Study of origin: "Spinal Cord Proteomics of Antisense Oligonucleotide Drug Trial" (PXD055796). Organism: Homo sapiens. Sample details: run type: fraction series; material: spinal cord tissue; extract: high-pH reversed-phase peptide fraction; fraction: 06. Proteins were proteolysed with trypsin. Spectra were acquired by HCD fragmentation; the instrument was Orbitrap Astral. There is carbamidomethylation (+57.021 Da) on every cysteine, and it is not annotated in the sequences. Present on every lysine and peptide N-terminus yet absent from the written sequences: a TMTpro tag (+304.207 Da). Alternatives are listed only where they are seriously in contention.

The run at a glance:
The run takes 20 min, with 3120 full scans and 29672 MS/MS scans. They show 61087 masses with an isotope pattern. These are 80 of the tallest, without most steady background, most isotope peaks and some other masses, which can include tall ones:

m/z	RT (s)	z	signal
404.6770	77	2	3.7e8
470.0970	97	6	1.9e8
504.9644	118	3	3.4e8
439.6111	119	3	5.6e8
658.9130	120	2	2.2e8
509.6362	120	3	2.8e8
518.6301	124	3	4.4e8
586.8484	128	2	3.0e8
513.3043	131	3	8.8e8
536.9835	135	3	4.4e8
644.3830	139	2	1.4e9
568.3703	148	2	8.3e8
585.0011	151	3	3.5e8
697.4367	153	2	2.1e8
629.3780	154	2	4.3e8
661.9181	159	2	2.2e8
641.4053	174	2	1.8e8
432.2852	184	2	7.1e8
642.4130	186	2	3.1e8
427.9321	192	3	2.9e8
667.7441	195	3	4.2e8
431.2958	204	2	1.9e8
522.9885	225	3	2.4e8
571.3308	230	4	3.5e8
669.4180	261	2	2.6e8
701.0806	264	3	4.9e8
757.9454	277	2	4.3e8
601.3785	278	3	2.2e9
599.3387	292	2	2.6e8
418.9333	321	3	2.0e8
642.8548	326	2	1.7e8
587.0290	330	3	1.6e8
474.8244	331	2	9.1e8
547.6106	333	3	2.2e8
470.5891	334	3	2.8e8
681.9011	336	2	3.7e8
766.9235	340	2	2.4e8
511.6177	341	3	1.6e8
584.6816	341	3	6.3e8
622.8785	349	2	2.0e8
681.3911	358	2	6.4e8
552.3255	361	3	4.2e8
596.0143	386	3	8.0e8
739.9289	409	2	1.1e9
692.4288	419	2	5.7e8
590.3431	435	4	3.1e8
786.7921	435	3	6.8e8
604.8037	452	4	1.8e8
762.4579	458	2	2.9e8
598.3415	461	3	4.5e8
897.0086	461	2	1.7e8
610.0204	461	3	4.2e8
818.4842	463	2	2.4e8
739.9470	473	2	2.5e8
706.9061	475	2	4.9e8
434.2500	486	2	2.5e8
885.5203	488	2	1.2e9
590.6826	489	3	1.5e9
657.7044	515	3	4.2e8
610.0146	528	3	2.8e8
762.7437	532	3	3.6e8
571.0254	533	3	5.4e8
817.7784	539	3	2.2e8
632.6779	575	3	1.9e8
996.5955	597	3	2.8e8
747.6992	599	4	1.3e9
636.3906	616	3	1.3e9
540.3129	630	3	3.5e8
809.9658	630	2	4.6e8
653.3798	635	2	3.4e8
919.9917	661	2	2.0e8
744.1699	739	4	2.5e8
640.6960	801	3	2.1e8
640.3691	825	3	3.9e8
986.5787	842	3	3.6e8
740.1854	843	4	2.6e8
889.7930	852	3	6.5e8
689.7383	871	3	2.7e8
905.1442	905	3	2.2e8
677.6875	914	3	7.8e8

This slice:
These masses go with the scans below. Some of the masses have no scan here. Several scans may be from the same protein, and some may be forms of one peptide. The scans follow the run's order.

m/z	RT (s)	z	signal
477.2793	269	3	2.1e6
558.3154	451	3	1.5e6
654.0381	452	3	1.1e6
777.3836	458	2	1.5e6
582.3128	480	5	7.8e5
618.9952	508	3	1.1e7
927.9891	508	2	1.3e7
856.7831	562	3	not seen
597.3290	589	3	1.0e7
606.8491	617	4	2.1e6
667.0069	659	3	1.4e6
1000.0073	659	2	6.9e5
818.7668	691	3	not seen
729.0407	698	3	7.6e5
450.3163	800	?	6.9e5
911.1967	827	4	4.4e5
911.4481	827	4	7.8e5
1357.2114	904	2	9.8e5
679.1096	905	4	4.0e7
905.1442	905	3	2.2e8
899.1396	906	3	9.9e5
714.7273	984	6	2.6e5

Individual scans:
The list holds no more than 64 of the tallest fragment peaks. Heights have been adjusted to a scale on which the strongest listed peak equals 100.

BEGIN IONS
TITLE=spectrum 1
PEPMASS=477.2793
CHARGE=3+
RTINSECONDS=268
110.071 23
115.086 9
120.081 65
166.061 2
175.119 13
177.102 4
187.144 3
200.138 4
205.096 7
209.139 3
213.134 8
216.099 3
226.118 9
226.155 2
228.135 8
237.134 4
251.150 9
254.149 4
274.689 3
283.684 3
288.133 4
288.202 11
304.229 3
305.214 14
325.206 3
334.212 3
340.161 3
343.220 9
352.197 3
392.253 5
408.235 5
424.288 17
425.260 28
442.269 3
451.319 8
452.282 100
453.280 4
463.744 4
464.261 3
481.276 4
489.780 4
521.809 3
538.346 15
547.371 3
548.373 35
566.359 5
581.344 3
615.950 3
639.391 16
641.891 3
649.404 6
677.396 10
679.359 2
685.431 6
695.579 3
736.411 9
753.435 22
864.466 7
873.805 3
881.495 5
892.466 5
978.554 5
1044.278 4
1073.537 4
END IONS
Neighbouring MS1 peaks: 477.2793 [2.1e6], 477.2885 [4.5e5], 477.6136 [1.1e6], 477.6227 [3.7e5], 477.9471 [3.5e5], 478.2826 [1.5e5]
Leading candidate: FPQNTIHLR (99%)
From: Cadherin-10 (CDH10, Q9Y6N8)
Fragment ions:
b1 452.282
immonium F 120.081
y3 425.260
immonium H 110.071
y6 753.435
a1 424.288
y5 639.391
y4 538.346
cleaved tag 305.214
y1 175.119
y2 288.202
b3 677.396
y6-NH3 736.411
int. IH 251.150
int. PQ 226.118
y3++ 213.134
y7-NH3 864.466
a3 649.404
y7 881.495
y8 978.554
y3-NH3 408.235
y8++ 489.780
int. NT 216.099
int. TIH 352.197
int. PQN 340.161

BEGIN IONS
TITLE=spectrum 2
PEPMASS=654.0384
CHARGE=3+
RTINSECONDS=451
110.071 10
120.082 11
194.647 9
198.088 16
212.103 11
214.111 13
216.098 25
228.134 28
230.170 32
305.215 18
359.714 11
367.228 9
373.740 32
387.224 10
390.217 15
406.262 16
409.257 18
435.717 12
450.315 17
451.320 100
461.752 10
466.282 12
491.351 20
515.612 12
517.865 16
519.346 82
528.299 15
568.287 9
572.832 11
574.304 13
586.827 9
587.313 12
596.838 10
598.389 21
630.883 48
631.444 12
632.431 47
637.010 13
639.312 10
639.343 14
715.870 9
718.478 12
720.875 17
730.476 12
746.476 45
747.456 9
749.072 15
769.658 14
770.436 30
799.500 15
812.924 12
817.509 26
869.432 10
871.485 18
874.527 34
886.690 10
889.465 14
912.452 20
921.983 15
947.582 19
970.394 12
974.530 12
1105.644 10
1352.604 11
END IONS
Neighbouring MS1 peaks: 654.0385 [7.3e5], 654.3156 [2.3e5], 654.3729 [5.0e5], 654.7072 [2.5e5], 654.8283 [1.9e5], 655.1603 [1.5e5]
Leading candidate: TILNAGTNTDGFK (99%)
From: Fatty acid synthase (FASN, P49327)
Fragment ions:
y1 451.320
b2 519.346
b3 632.431
b4 746.476
b6 874.527
y4 770.436
b5 817.509
y2 598.389
a2 491.351
cleaved tag 305.215
y5 871.485
b1 406.262
b5-H2O 799.500
a4 718.478
immonium F 120.082

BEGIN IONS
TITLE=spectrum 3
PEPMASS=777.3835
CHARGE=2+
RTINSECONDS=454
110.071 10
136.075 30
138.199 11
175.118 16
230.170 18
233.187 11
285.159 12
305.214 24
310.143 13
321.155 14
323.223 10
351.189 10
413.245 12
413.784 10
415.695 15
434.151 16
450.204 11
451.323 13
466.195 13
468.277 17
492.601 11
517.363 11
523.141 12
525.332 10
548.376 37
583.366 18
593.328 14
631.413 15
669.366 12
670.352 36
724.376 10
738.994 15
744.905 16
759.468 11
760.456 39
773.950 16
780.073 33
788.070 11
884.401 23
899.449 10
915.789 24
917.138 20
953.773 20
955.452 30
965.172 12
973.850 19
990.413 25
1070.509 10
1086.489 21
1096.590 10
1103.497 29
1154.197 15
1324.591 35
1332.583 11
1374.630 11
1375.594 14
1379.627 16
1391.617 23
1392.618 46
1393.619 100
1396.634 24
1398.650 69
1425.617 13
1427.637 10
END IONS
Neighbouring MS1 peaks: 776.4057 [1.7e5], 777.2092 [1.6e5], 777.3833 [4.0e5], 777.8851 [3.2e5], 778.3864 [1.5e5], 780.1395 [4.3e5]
Leading candidate: YMACCLLYR (99%)
From: Tubulin alpha-1A chain (TUBA1A, Q71U36) (or a close relative)
Fragment ions:
b3 670.352
immonium Y 136.075
y7 955.452
b6 1103.497
b5 990.413
cleaved tag 305.214
y6 884.401
y8 1086.489
b1 468.277
y1 175.118
int. CCL 434.151
b8 1379.627
y2-NH3 321.155
int. MACC 523.141
y5 724.376

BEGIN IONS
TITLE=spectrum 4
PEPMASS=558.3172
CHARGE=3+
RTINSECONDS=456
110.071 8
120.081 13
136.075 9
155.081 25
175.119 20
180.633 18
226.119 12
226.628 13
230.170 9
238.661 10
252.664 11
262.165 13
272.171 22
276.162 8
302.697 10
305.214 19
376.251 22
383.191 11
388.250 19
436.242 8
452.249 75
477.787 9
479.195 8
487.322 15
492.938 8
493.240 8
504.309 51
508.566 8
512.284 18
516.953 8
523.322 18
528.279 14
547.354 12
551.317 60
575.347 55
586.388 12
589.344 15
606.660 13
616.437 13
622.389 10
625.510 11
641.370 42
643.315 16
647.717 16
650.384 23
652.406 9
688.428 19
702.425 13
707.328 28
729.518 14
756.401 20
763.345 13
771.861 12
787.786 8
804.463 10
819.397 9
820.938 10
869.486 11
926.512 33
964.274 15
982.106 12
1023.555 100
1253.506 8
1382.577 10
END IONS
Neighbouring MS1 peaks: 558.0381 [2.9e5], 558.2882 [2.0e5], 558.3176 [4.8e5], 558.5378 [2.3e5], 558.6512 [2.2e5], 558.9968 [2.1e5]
Leading candidate: M(ox)VVPGLDGAQIPR (99%)
From: Fatty acid synthase (FASN, P49327)
Fragment ions:
y10 1023.555
b1 452.249
b2 551.317
y6 641.370
y9 926.512
b3 650.384
y2 272.171
y7 756.401
y1 175.119
cleaved tag 305.214
y10++ 512.284
a2 523.322
b2-CH4SO 487.322
b3-CH4SO 586.388
int. PGLD 383.191
y8 869.486
b5 804.463
a3 622.389

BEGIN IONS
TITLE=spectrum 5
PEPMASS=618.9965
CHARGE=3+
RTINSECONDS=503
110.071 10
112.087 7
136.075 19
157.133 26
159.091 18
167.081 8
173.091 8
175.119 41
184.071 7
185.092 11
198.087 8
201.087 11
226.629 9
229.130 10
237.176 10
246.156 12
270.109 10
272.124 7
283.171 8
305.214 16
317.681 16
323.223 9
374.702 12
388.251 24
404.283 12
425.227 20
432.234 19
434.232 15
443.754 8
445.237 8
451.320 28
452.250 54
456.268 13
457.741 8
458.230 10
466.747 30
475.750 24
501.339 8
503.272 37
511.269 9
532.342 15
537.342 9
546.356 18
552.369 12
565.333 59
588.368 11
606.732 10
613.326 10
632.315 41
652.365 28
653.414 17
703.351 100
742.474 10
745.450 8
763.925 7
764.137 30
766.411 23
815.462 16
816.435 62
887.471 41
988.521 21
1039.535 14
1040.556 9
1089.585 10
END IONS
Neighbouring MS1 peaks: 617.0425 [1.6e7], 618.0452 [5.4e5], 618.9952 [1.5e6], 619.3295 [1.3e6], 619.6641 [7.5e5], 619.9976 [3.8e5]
Leading candidate: M(ox)LSNTTAIAEAWAR (99%)
From: Tubulin alpha-1A chain (TUBA1A, Q71U36) (or a close relative)
Fragment ions:
y6 703.351
y7 816.435
b2 565.333
b1 452.250
y5 632.315
y8 887.471
y1 175.119
y4 503.272
b3 652.365
b4 766.411
y9 988.521
y3 432.234
immonium W 159.091
cleaved tag 305.214
b7 1039.535
y2 246.156
int. AE 201.087
b3-CH4SO 588.368
y2-NH3 229.130
a2 537.342
int. TA 173.091
b2-CH4SO 501.339
immonium R-NH3 112.087
int. AEA 272.124

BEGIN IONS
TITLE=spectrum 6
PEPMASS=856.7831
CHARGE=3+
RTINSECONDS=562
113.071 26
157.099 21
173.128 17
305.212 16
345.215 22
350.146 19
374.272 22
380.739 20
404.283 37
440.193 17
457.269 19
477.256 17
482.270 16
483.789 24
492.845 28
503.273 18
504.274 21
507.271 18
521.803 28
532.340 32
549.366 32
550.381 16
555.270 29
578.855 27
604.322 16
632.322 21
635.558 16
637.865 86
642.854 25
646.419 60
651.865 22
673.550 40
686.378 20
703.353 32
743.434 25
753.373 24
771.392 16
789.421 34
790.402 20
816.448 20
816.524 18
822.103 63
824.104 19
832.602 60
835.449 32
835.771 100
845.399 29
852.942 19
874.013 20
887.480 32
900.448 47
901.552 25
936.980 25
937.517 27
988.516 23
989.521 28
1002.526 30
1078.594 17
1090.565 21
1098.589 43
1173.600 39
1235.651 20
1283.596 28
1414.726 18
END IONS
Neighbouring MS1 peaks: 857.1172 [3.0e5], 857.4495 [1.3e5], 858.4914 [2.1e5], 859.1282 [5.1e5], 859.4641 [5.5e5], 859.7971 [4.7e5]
Relative to scan 5, the neutral mass is about 713.36 Da heavier. The peaks in common include that scan's y4, y5, y6, y7, y8 and y9.
Leading candidate: VQRAVCM(ox)LSNTTAIAEAWAR (90%)
From: Tubulin alpha-1A chain (TUBA1A, Q71U36) (or a close relative)
Fragment ions:
b1 404.283
y6 703.353
precursor-CH4SO+++ 835.449
y8 887.480
b2 532.340
y9 isotope 989.521
y9 988.516
y5 632.322
y7 816.448
y4 503.273
cleaved tag 305.212

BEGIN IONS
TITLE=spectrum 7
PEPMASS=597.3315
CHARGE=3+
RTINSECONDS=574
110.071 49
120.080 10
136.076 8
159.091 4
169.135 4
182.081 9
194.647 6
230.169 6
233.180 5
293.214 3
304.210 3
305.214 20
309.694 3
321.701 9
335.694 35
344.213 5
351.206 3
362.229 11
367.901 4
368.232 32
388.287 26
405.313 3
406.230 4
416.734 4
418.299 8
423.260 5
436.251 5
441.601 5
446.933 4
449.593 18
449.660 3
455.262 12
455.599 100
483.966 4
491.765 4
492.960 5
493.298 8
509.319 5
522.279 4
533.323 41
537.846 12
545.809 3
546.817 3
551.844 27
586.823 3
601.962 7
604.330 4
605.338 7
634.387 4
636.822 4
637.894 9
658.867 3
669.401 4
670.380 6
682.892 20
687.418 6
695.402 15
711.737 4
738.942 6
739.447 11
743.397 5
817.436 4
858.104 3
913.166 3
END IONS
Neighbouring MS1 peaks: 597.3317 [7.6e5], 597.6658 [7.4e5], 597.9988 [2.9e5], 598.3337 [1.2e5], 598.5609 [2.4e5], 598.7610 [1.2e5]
Leading candidate: LDHKFDLMY (99%)
From: Tubulin alpha-1A chain (TUBA1A, Q71U36) (or a close relative)
Fragment ions:
immonium H 110.071
b2 533.323
b3++ 335.694
b4++ 551.844
b6++ 682.892
cleaved tag 305.214
int. KFD 695.402
immonium F 120.080
y1 182.081
immonium Y 136.076
b1 418.299
b3 670.380

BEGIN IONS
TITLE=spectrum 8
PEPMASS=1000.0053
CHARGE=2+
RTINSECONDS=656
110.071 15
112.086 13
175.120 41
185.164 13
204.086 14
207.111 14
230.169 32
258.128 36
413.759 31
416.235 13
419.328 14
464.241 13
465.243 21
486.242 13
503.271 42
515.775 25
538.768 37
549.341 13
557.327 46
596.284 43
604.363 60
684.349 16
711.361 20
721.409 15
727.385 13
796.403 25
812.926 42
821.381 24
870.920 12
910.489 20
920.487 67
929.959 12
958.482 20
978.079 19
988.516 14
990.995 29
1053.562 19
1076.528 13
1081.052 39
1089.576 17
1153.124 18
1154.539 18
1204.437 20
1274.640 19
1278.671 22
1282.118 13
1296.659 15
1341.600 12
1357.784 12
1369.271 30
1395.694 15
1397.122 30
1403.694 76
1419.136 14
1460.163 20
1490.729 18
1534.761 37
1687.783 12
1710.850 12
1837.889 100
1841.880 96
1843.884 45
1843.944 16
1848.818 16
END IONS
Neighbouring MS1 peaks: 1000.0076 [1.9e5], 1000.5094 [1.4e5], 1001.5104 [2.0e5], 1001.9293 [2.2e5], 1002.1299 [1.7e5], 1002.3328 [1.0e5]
Compared with scan 5, this peptide measures about 144.03 Da heavier. Shared peaks include that scan's y1, y4 and y9. Shifted by that mass: that scan's b1 to 596.284 (b2 here), b3 to 796.403 (b4 here).
Leading candidate: CMLSNTTAIAEAWAR (99%)
From: Tubulin alpha-1A chain (TUBA1A, Q71U36) (or a close relative)
Fragment ions:
b2 596.284
y4 503.271
y1 175.120
y14 1534.761
precursor-H2O++ 990.995
b4 796.403
b9-H2O 1278.671
b1 465.243
y10 1089.576
b9 1296.659
y9 988.516
y4-NH3 486.242
immonium R-NH3 112.086

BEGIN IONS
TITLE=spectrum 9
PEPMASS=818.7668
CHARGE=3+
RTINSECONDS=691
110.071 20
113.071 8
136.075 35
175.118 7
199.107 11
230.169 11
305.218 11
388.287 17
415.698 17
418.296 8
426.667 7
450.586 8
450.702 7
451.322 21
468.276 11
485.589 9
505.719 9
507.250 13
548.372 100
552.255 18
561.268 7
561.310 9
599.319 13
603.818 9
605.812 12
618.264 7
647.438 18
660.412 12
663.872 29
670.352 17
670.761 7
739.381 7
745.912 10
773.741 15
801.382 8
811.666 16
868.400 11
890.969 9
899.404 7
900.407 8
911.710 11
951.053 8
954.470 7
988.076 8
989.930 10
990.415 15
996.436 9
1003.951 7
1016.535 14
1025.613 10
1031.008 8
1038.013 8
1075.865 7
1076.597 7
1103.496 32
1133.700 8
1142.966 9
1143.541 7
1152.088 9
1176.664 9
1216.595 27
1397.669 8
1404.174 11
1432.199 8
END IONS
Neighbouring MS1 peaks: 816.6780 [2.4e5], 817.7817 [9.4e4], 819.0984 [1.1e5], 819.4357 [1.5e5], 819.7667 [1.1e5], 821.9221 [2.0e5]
Leading candidate: YMACCLLYRGDVVPK at M+1 (90%)
From: Tubulin alpha-1A chain (TUBA1A, Q71U36) (or a close relative)
Fragment ions:
y2 548.372
immonium Y 136.075
b6 1103.496
b7 1216.595
y1 451.322
y3 647.438
b3 670.352
b5 990.415
b2 599.319
b1 468.276

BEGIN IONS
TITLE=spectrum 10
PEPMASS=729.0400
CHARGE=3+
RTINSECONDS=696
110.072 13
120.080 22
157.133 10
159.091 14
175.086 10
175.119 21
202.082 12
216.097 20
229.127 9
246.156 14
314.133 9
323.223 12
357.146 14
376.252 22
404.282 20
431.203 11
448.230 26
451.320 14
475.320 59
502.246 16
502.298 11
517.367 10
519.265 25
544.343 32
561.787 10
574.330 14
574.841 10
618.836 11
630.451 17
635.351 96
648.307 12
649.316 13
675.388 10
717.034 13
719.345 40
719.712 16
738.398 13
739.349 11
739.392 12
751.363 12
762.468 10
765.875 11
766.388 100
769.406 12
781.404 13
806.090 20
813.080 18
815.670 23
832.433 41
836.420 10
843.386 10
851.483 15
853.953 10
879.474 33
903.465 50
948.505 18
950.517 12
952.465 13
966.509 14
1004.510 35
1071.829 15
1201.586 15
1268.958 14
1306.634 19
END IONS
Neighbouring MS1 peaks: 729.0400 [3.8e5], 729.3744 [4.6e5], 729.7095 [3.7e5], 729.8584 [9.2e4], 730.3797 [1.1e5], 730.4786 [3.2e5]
Leading candidate: AVCMLSNTTAIAEAW(ox)AR (90%)
From: Tubulin alpha-1A chain (TUBA1A, Q71U36) (or a close relative)
Fragment ions:
b4 766.388
b3 635.351
b2 475.320
y8 903.465
y7 832.433
y6 719.345
y9 1004.510
b5 879.474
y3 448.230
y4 519.265
b1 376.252
y1 175.119
int. NT 216.097
y12 1306.634
b6-H2O 948.505
y4-NH3 502.246
y11-H2O 1201.586
a5 851.483
immonium W 159.091
y2 246.156
b6 966.509
a4 738.398
y5 648.307
int. SN 202.082
y3-NH3 431.203
y2-NH3 229.127

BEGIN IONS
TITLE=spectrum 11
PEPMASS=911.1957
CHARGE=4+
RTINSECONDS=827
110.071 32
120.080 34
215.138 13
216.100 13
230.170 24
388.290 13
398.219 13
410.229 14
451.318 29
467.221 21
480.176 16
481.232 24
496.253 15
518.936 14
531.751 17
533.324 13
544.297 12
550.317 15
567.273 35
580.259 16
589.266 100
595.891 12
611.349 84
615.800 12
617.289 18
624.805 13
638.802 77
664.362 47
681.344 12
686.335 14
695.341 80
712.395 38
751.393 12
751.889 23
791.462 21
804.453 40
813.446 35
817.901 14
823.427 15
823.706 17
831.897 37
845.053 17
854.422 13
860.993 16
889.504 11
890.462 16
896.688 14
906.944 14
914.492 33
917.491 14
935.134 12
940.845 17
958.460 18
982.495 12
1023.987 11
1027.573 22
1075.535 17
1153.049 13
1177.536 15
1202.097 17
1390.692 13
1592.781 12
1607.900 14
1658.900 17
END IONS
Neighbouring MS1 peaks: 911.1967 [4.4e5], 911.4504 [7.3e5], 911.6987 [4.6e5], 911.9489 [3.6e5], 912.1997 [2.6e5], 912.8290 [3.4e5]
Leading candidate: MIDCHTDVILCMSFNTDGSLLTTTCK (99%)
From: Coronin-2B (CORO2B, Q9UQ03)
Fragment ions:
b7++ 589.266
y2 611.349
b9++ 695.341
b8++ 638.802
b3 664.362
y3 712.395
b11++ 831.897
y4 813.446
immonium F 120.080
y5 914.492
immonium H 110.071
y1 451.318
b5++ 481.232
b10++ 751.889
y6 1027.573
b6++ 531.751
b7-H2O++ 580.259
b7 1177.536
b9-H2O++ 686.335
precursor-NH3++++ 906.944
y4-H2O++ 398.219
int. LT 215.138

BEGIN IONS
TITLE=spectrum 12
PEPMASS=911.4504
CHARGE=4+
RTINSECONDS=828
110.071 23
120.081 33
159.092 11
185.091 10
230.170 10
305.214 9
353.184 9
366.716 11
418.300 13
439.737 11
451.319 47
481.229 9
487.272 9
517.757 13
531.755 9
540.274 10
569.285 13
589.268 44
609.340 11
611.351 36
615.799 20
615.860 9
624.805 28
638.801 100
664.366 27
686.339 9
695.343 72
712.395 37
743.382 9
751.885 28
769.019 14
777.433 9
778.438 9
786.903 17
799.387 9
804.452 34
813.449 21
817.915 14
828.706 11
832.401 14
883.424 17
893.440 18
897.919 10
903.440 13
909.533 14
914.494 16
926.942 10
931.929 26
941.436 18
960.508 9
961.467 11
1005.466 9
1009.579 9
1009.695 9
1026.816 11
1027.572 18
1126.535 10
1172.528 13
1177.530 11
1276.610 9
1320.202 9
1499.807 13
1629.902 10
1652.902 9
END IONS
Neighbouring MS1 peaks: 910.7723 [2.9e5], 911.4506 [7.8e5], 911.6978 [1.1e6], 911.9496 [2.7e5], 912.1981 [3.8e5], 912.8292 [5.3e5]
Leading candidate: MIDCHTDVILCMSFNTDGSLLTTTCK at M+1 (95%)
From: Coronin-2B (CORO2B, Q9UQ03)
Fragment ions:
b8++ 638.801
b9++ 695.343
y1 451.319
b7++ 589.268
y3 712.395
y2 611.351
immonium F 120.081
b10++ 751.885
b3 664.366
b13-H2O++ 931.929
immonium H 110.071
y4 813.449
y6 1027.572
y5 914.494
b5 961.467
b7 1177.530
b8 1276.610
y6-H2O 1009.579
cleaved tag 305.214
b14-H2O++ 1005.466
b5++ 481.229
b6++ 531.755
b9-H2O++ 686.339

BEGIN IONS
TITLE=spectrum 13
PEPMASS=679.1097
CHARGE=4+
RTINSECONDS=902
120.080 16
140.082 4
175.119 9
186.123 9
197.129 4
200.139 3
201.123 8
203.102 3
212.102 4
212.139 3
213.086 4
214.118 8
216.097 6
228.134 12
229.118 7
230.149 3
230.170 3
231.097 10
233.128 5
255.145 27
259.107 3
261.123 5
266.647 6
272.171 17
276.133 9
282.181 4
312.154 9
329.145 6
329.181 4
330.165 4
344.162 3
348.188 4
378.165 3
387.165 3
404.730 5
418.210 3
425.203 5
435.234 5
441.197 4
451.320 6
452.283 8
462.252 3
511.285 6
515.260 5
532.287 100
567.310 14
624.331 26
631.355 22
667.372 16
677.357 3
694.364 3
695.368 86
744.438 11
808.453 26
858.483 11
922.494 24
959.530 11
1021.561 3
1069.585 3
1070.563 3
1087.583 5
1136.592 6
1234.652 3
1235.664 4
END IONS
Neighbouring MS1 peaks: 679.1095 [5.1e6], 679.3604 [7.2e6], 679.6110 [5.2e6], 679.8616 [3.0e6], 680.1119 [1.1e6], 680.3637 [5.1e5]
Leading candidate: FDGALNVDLTEFQTNLVPYPR (99%)
From: Tubulin alpha-1A chain (TUBA1A, Q71U36) (or a close relative)
Fragment ions:
y4 532.287
b4 695.368
y2-NH3 255.145
b5 808.453
b3 624.331
b6 922.494
y5 631.355
y2 272.171
immonium F 120.080
a4 667.372
b2 567.310
int. LN 228.134
y8 959.530
y6 744.438
y7 858.483
int. TE 231.097
int. FQ 276.133
int. NV-CO 186.123
int. DLT-H2O 312.154
y1 175.119
b1 452.283
int. DL-CO 201.123
int. NV 214.118
int. DL 229.118
int. TN 216.097
b8 1136.592
y4++ 266.647
int. NVD 329.145
y9 1087.583
int. PY 261.123
y3 435.234
y4-NH3 515.260
int. PY-CO 233.128
int. TE-H2O 213.086
int. DLT 330.165
int. TNL 329.181
int. VP 197.129
y10 isotope 1235.664
int. LN-CO 200.139
int. TE-CO 203.102
y3-NH3 418.210
y10 1234.652
int. TEF 378.165
b7 1021.561
y9-NH3 1070.563
b4-H2O 677.357
y9-H2O 1069.585

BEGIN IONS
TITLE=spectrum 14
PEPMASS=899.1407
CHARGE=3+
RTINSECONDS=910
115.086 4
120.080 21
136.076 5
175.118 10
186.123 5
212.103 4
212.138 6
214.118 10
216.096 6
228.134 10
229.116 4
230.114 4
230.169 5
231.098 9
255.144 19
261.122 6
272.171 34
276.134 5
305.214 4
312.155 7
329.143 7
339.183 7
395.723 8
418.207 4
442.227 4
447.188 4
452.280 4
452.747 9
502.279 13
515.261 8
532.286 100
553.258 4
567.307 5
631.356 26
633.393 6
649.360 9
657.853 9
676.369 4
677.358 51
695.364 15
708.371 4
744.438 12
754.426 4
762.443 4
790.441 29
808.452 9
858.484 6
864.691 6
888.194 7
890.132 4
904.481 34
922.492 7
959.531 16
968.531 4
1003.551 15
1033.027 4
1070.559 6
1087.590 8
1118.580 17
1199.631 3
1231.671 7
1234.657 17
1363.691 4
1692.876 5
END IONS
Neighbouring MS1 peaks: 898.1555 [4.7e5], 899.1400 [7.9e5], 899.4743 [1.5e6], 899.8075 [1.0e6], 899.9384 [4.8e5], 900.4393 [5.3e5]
Leading candidate: not identified

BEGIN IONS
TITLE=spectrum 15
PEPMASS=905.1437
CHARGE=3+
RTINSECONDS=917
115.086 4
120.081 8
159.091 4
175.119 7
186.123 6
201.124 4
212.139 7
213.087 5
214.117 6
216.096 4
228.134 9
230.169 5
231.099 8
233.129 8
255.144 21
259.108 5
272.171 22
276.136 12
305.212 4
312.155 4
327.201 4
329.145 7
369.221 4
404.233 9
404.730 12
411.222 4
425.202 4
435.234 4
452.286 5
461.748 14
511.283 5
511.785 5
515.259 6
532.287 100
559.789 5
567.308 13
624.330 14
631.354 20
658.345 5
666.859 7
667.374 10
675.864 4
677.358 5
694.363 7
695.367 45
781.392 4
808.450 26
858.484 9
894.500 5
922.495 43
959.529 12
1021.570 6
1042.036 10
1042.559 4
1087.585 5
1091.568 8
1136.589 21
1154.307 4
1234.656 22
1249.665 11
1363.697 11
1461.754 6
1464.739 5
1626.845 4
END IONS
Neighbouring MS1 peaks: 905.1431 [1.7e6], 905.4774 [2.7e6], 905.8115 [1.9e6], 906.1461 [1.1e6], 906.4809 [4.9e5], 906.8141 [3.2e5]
Same neutral mass as scan 13, at another charge and at about the same time. Shared peaks include scan 13's y2, y3, y4, y5, y7, y8, y9 and y10.
Leading candidate: FDGALNVDLTEFQTNLVPYPR (99%)
From: Tubulin alpha-1A chain (TUBA1A, Q71U36) (or a close relative)
Fragment ions:
y4 532.287
b4 695.367
b6 922.495
b5 808.450
y10 1234.656
y2 272.171
b8 1136.589
y2-NH3 255.144
y5 631.354
b3 624.330
b2 567.308
y8 959.529
int. FQ 276.136
y11 1363.697
b9 1249.665
a4 667.374
y7 858.484
int. LN 228.134
int. TE 231.099
immonium F 120.081
int. NVD 329.145
y1 175.119
int. NV 214.117
int. NV-CO 186.123
b11-H2O 1461.754
y4-NH3 515.259
b7 1021.570
b4-H2O 677.358
y12 1464.739
int. TE-H2O 213.087
y9 1087.585
b1 452.286
a6 894.500
y3 435.234
int. TN 216.096
cleaved tag 305.212
int. LNV 327.201

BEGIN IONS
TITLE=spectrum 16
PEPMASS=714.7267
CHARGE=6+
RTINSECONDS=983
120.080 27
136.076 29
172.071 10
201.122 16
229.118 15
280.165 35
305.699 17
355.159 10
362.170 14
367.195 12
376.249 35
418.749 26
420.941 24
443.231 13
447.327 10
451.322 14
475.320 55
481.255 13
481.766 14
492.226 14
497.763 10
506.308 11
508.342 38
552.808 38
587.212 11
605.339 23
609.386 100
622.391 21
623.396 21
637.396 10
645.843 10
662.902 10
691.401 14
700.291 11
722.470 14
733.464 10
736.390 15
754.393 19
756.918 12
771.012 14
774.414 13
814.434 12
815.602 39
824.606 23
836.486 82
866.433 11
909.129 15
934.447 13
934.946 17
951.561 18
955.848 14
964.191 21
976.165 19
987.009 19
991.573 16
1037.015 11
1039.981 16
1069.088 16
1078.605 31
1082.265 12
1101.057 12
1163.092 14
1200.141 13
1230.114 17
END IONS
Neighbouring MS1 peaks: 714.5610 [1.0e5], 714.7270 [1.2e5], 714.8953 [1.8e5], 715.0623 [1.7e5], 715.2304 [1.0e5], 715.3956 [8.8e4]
Leading candidate: AVFVDLEPTVIDEVRTGTYRQLFHPEQLITGK at M+3 (35%); AVFVDLEPTVIDEVRTGTYRQ(deam)LFHPEQLITGK at M+2 (30%); AVFVDLEPTVIDEVRTGTYRQLFHPEQ(deam)LITGK at M+2 (25%)
From: Tubulin alpha-1A chain (TUBA1A, Q71U36) (or a close relative)
Fragment ions for the leading candidate:
y3 609.386
b5 836.486
b2 475.320
y2 508.342
b1 376.249
b7 1078.605
immonium Y 136.076
immonium F 120.080
b3 isotope 623.396
b3 622.391
y4 722.470
y1 451.322
int. FVD 362.170
a2 447.327
int. PEQ 355.159

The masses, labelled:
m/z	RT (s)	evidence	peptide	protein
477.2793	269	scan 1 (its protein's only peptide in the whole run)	FPQNTIHLR	CDH10 (rests on one peptide)
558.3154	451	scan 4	M(ox)VVPGLDGAQIPR	FASN
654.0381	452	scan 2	TILNAGTNTDGFK	FASN
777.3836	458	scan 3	YMACCLLYR	TUBA1A (or a close relative)
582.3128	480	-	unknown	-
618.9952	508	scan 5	M(ox)LSNTTAIAEAWAR	TUBA1A (or a close relative)
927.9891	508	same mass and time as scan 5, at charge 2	M(ox)LSNTTAIAEAWAR	TUBA1A (or a close relative)
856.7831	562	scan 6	VQRAVCM(ox)LSNTTAIAEAWAR	TUBA1A (or a close relative)
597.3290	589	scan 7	LDHKFDLMY	TUBA1A (or a close relative)
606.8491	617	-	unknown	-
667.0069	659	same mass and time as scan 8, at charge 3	CMLSNTTAIAEAWAR	TUBA1A (or a close relative)
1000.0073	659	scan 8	CMLSNTTAIAEAWAR	TUBA1A (or a close relative)
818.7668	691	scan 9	YMACCLLYRGDVVPK at M+1	TUBA1A (or a close relative)
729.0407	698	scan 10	AVCMLSNTTAIAEAW(ox)AR	TUBA1A (or a close relative)
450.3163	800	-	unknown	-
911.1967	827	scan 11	MIDCHTDVILCMSFNTDGSLLTTTCK	CORO2B
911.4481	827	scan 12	MIDCHTDVILCMSFNTDGSLLTTTCK at M+1	CORO2B
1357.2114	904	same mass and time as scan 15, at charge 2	FDGALNVDLTEFQTNLVPYPR	TUBA1A (or a close relative)
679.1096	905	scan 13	FDGALNVDLTEFQTNLVPYPR	TUBA1A (or a close relative)
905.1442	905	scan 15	FDGALNVDLTEFQTNLVPYPR	TUBA1A (or a close relative)
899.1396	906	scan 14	unknown	-
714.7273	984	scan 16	AVFVDLEPTVIDEVRTGTYRQLFHPEQLITGK at M+3 (uncertain)	TUBA1A (or a close relative)

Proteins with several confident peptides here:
- Scans 2 and 4: 2 peptides of Fatty acid synthase (FASN, P49327). These scans cover residues 245-257 and 1159-1171 of its 2511 residues.
- Scans 3, 5, 6, 7, 8, 9, 10, 13, 15 and 16: 9 peptides of Tubulin alpha-1A chain (TUBA1A, Q71U36). These scans cover residues 65-96, 244-264, 312-326 and 371-399 of its 451 residues. Each could also come from a close relative.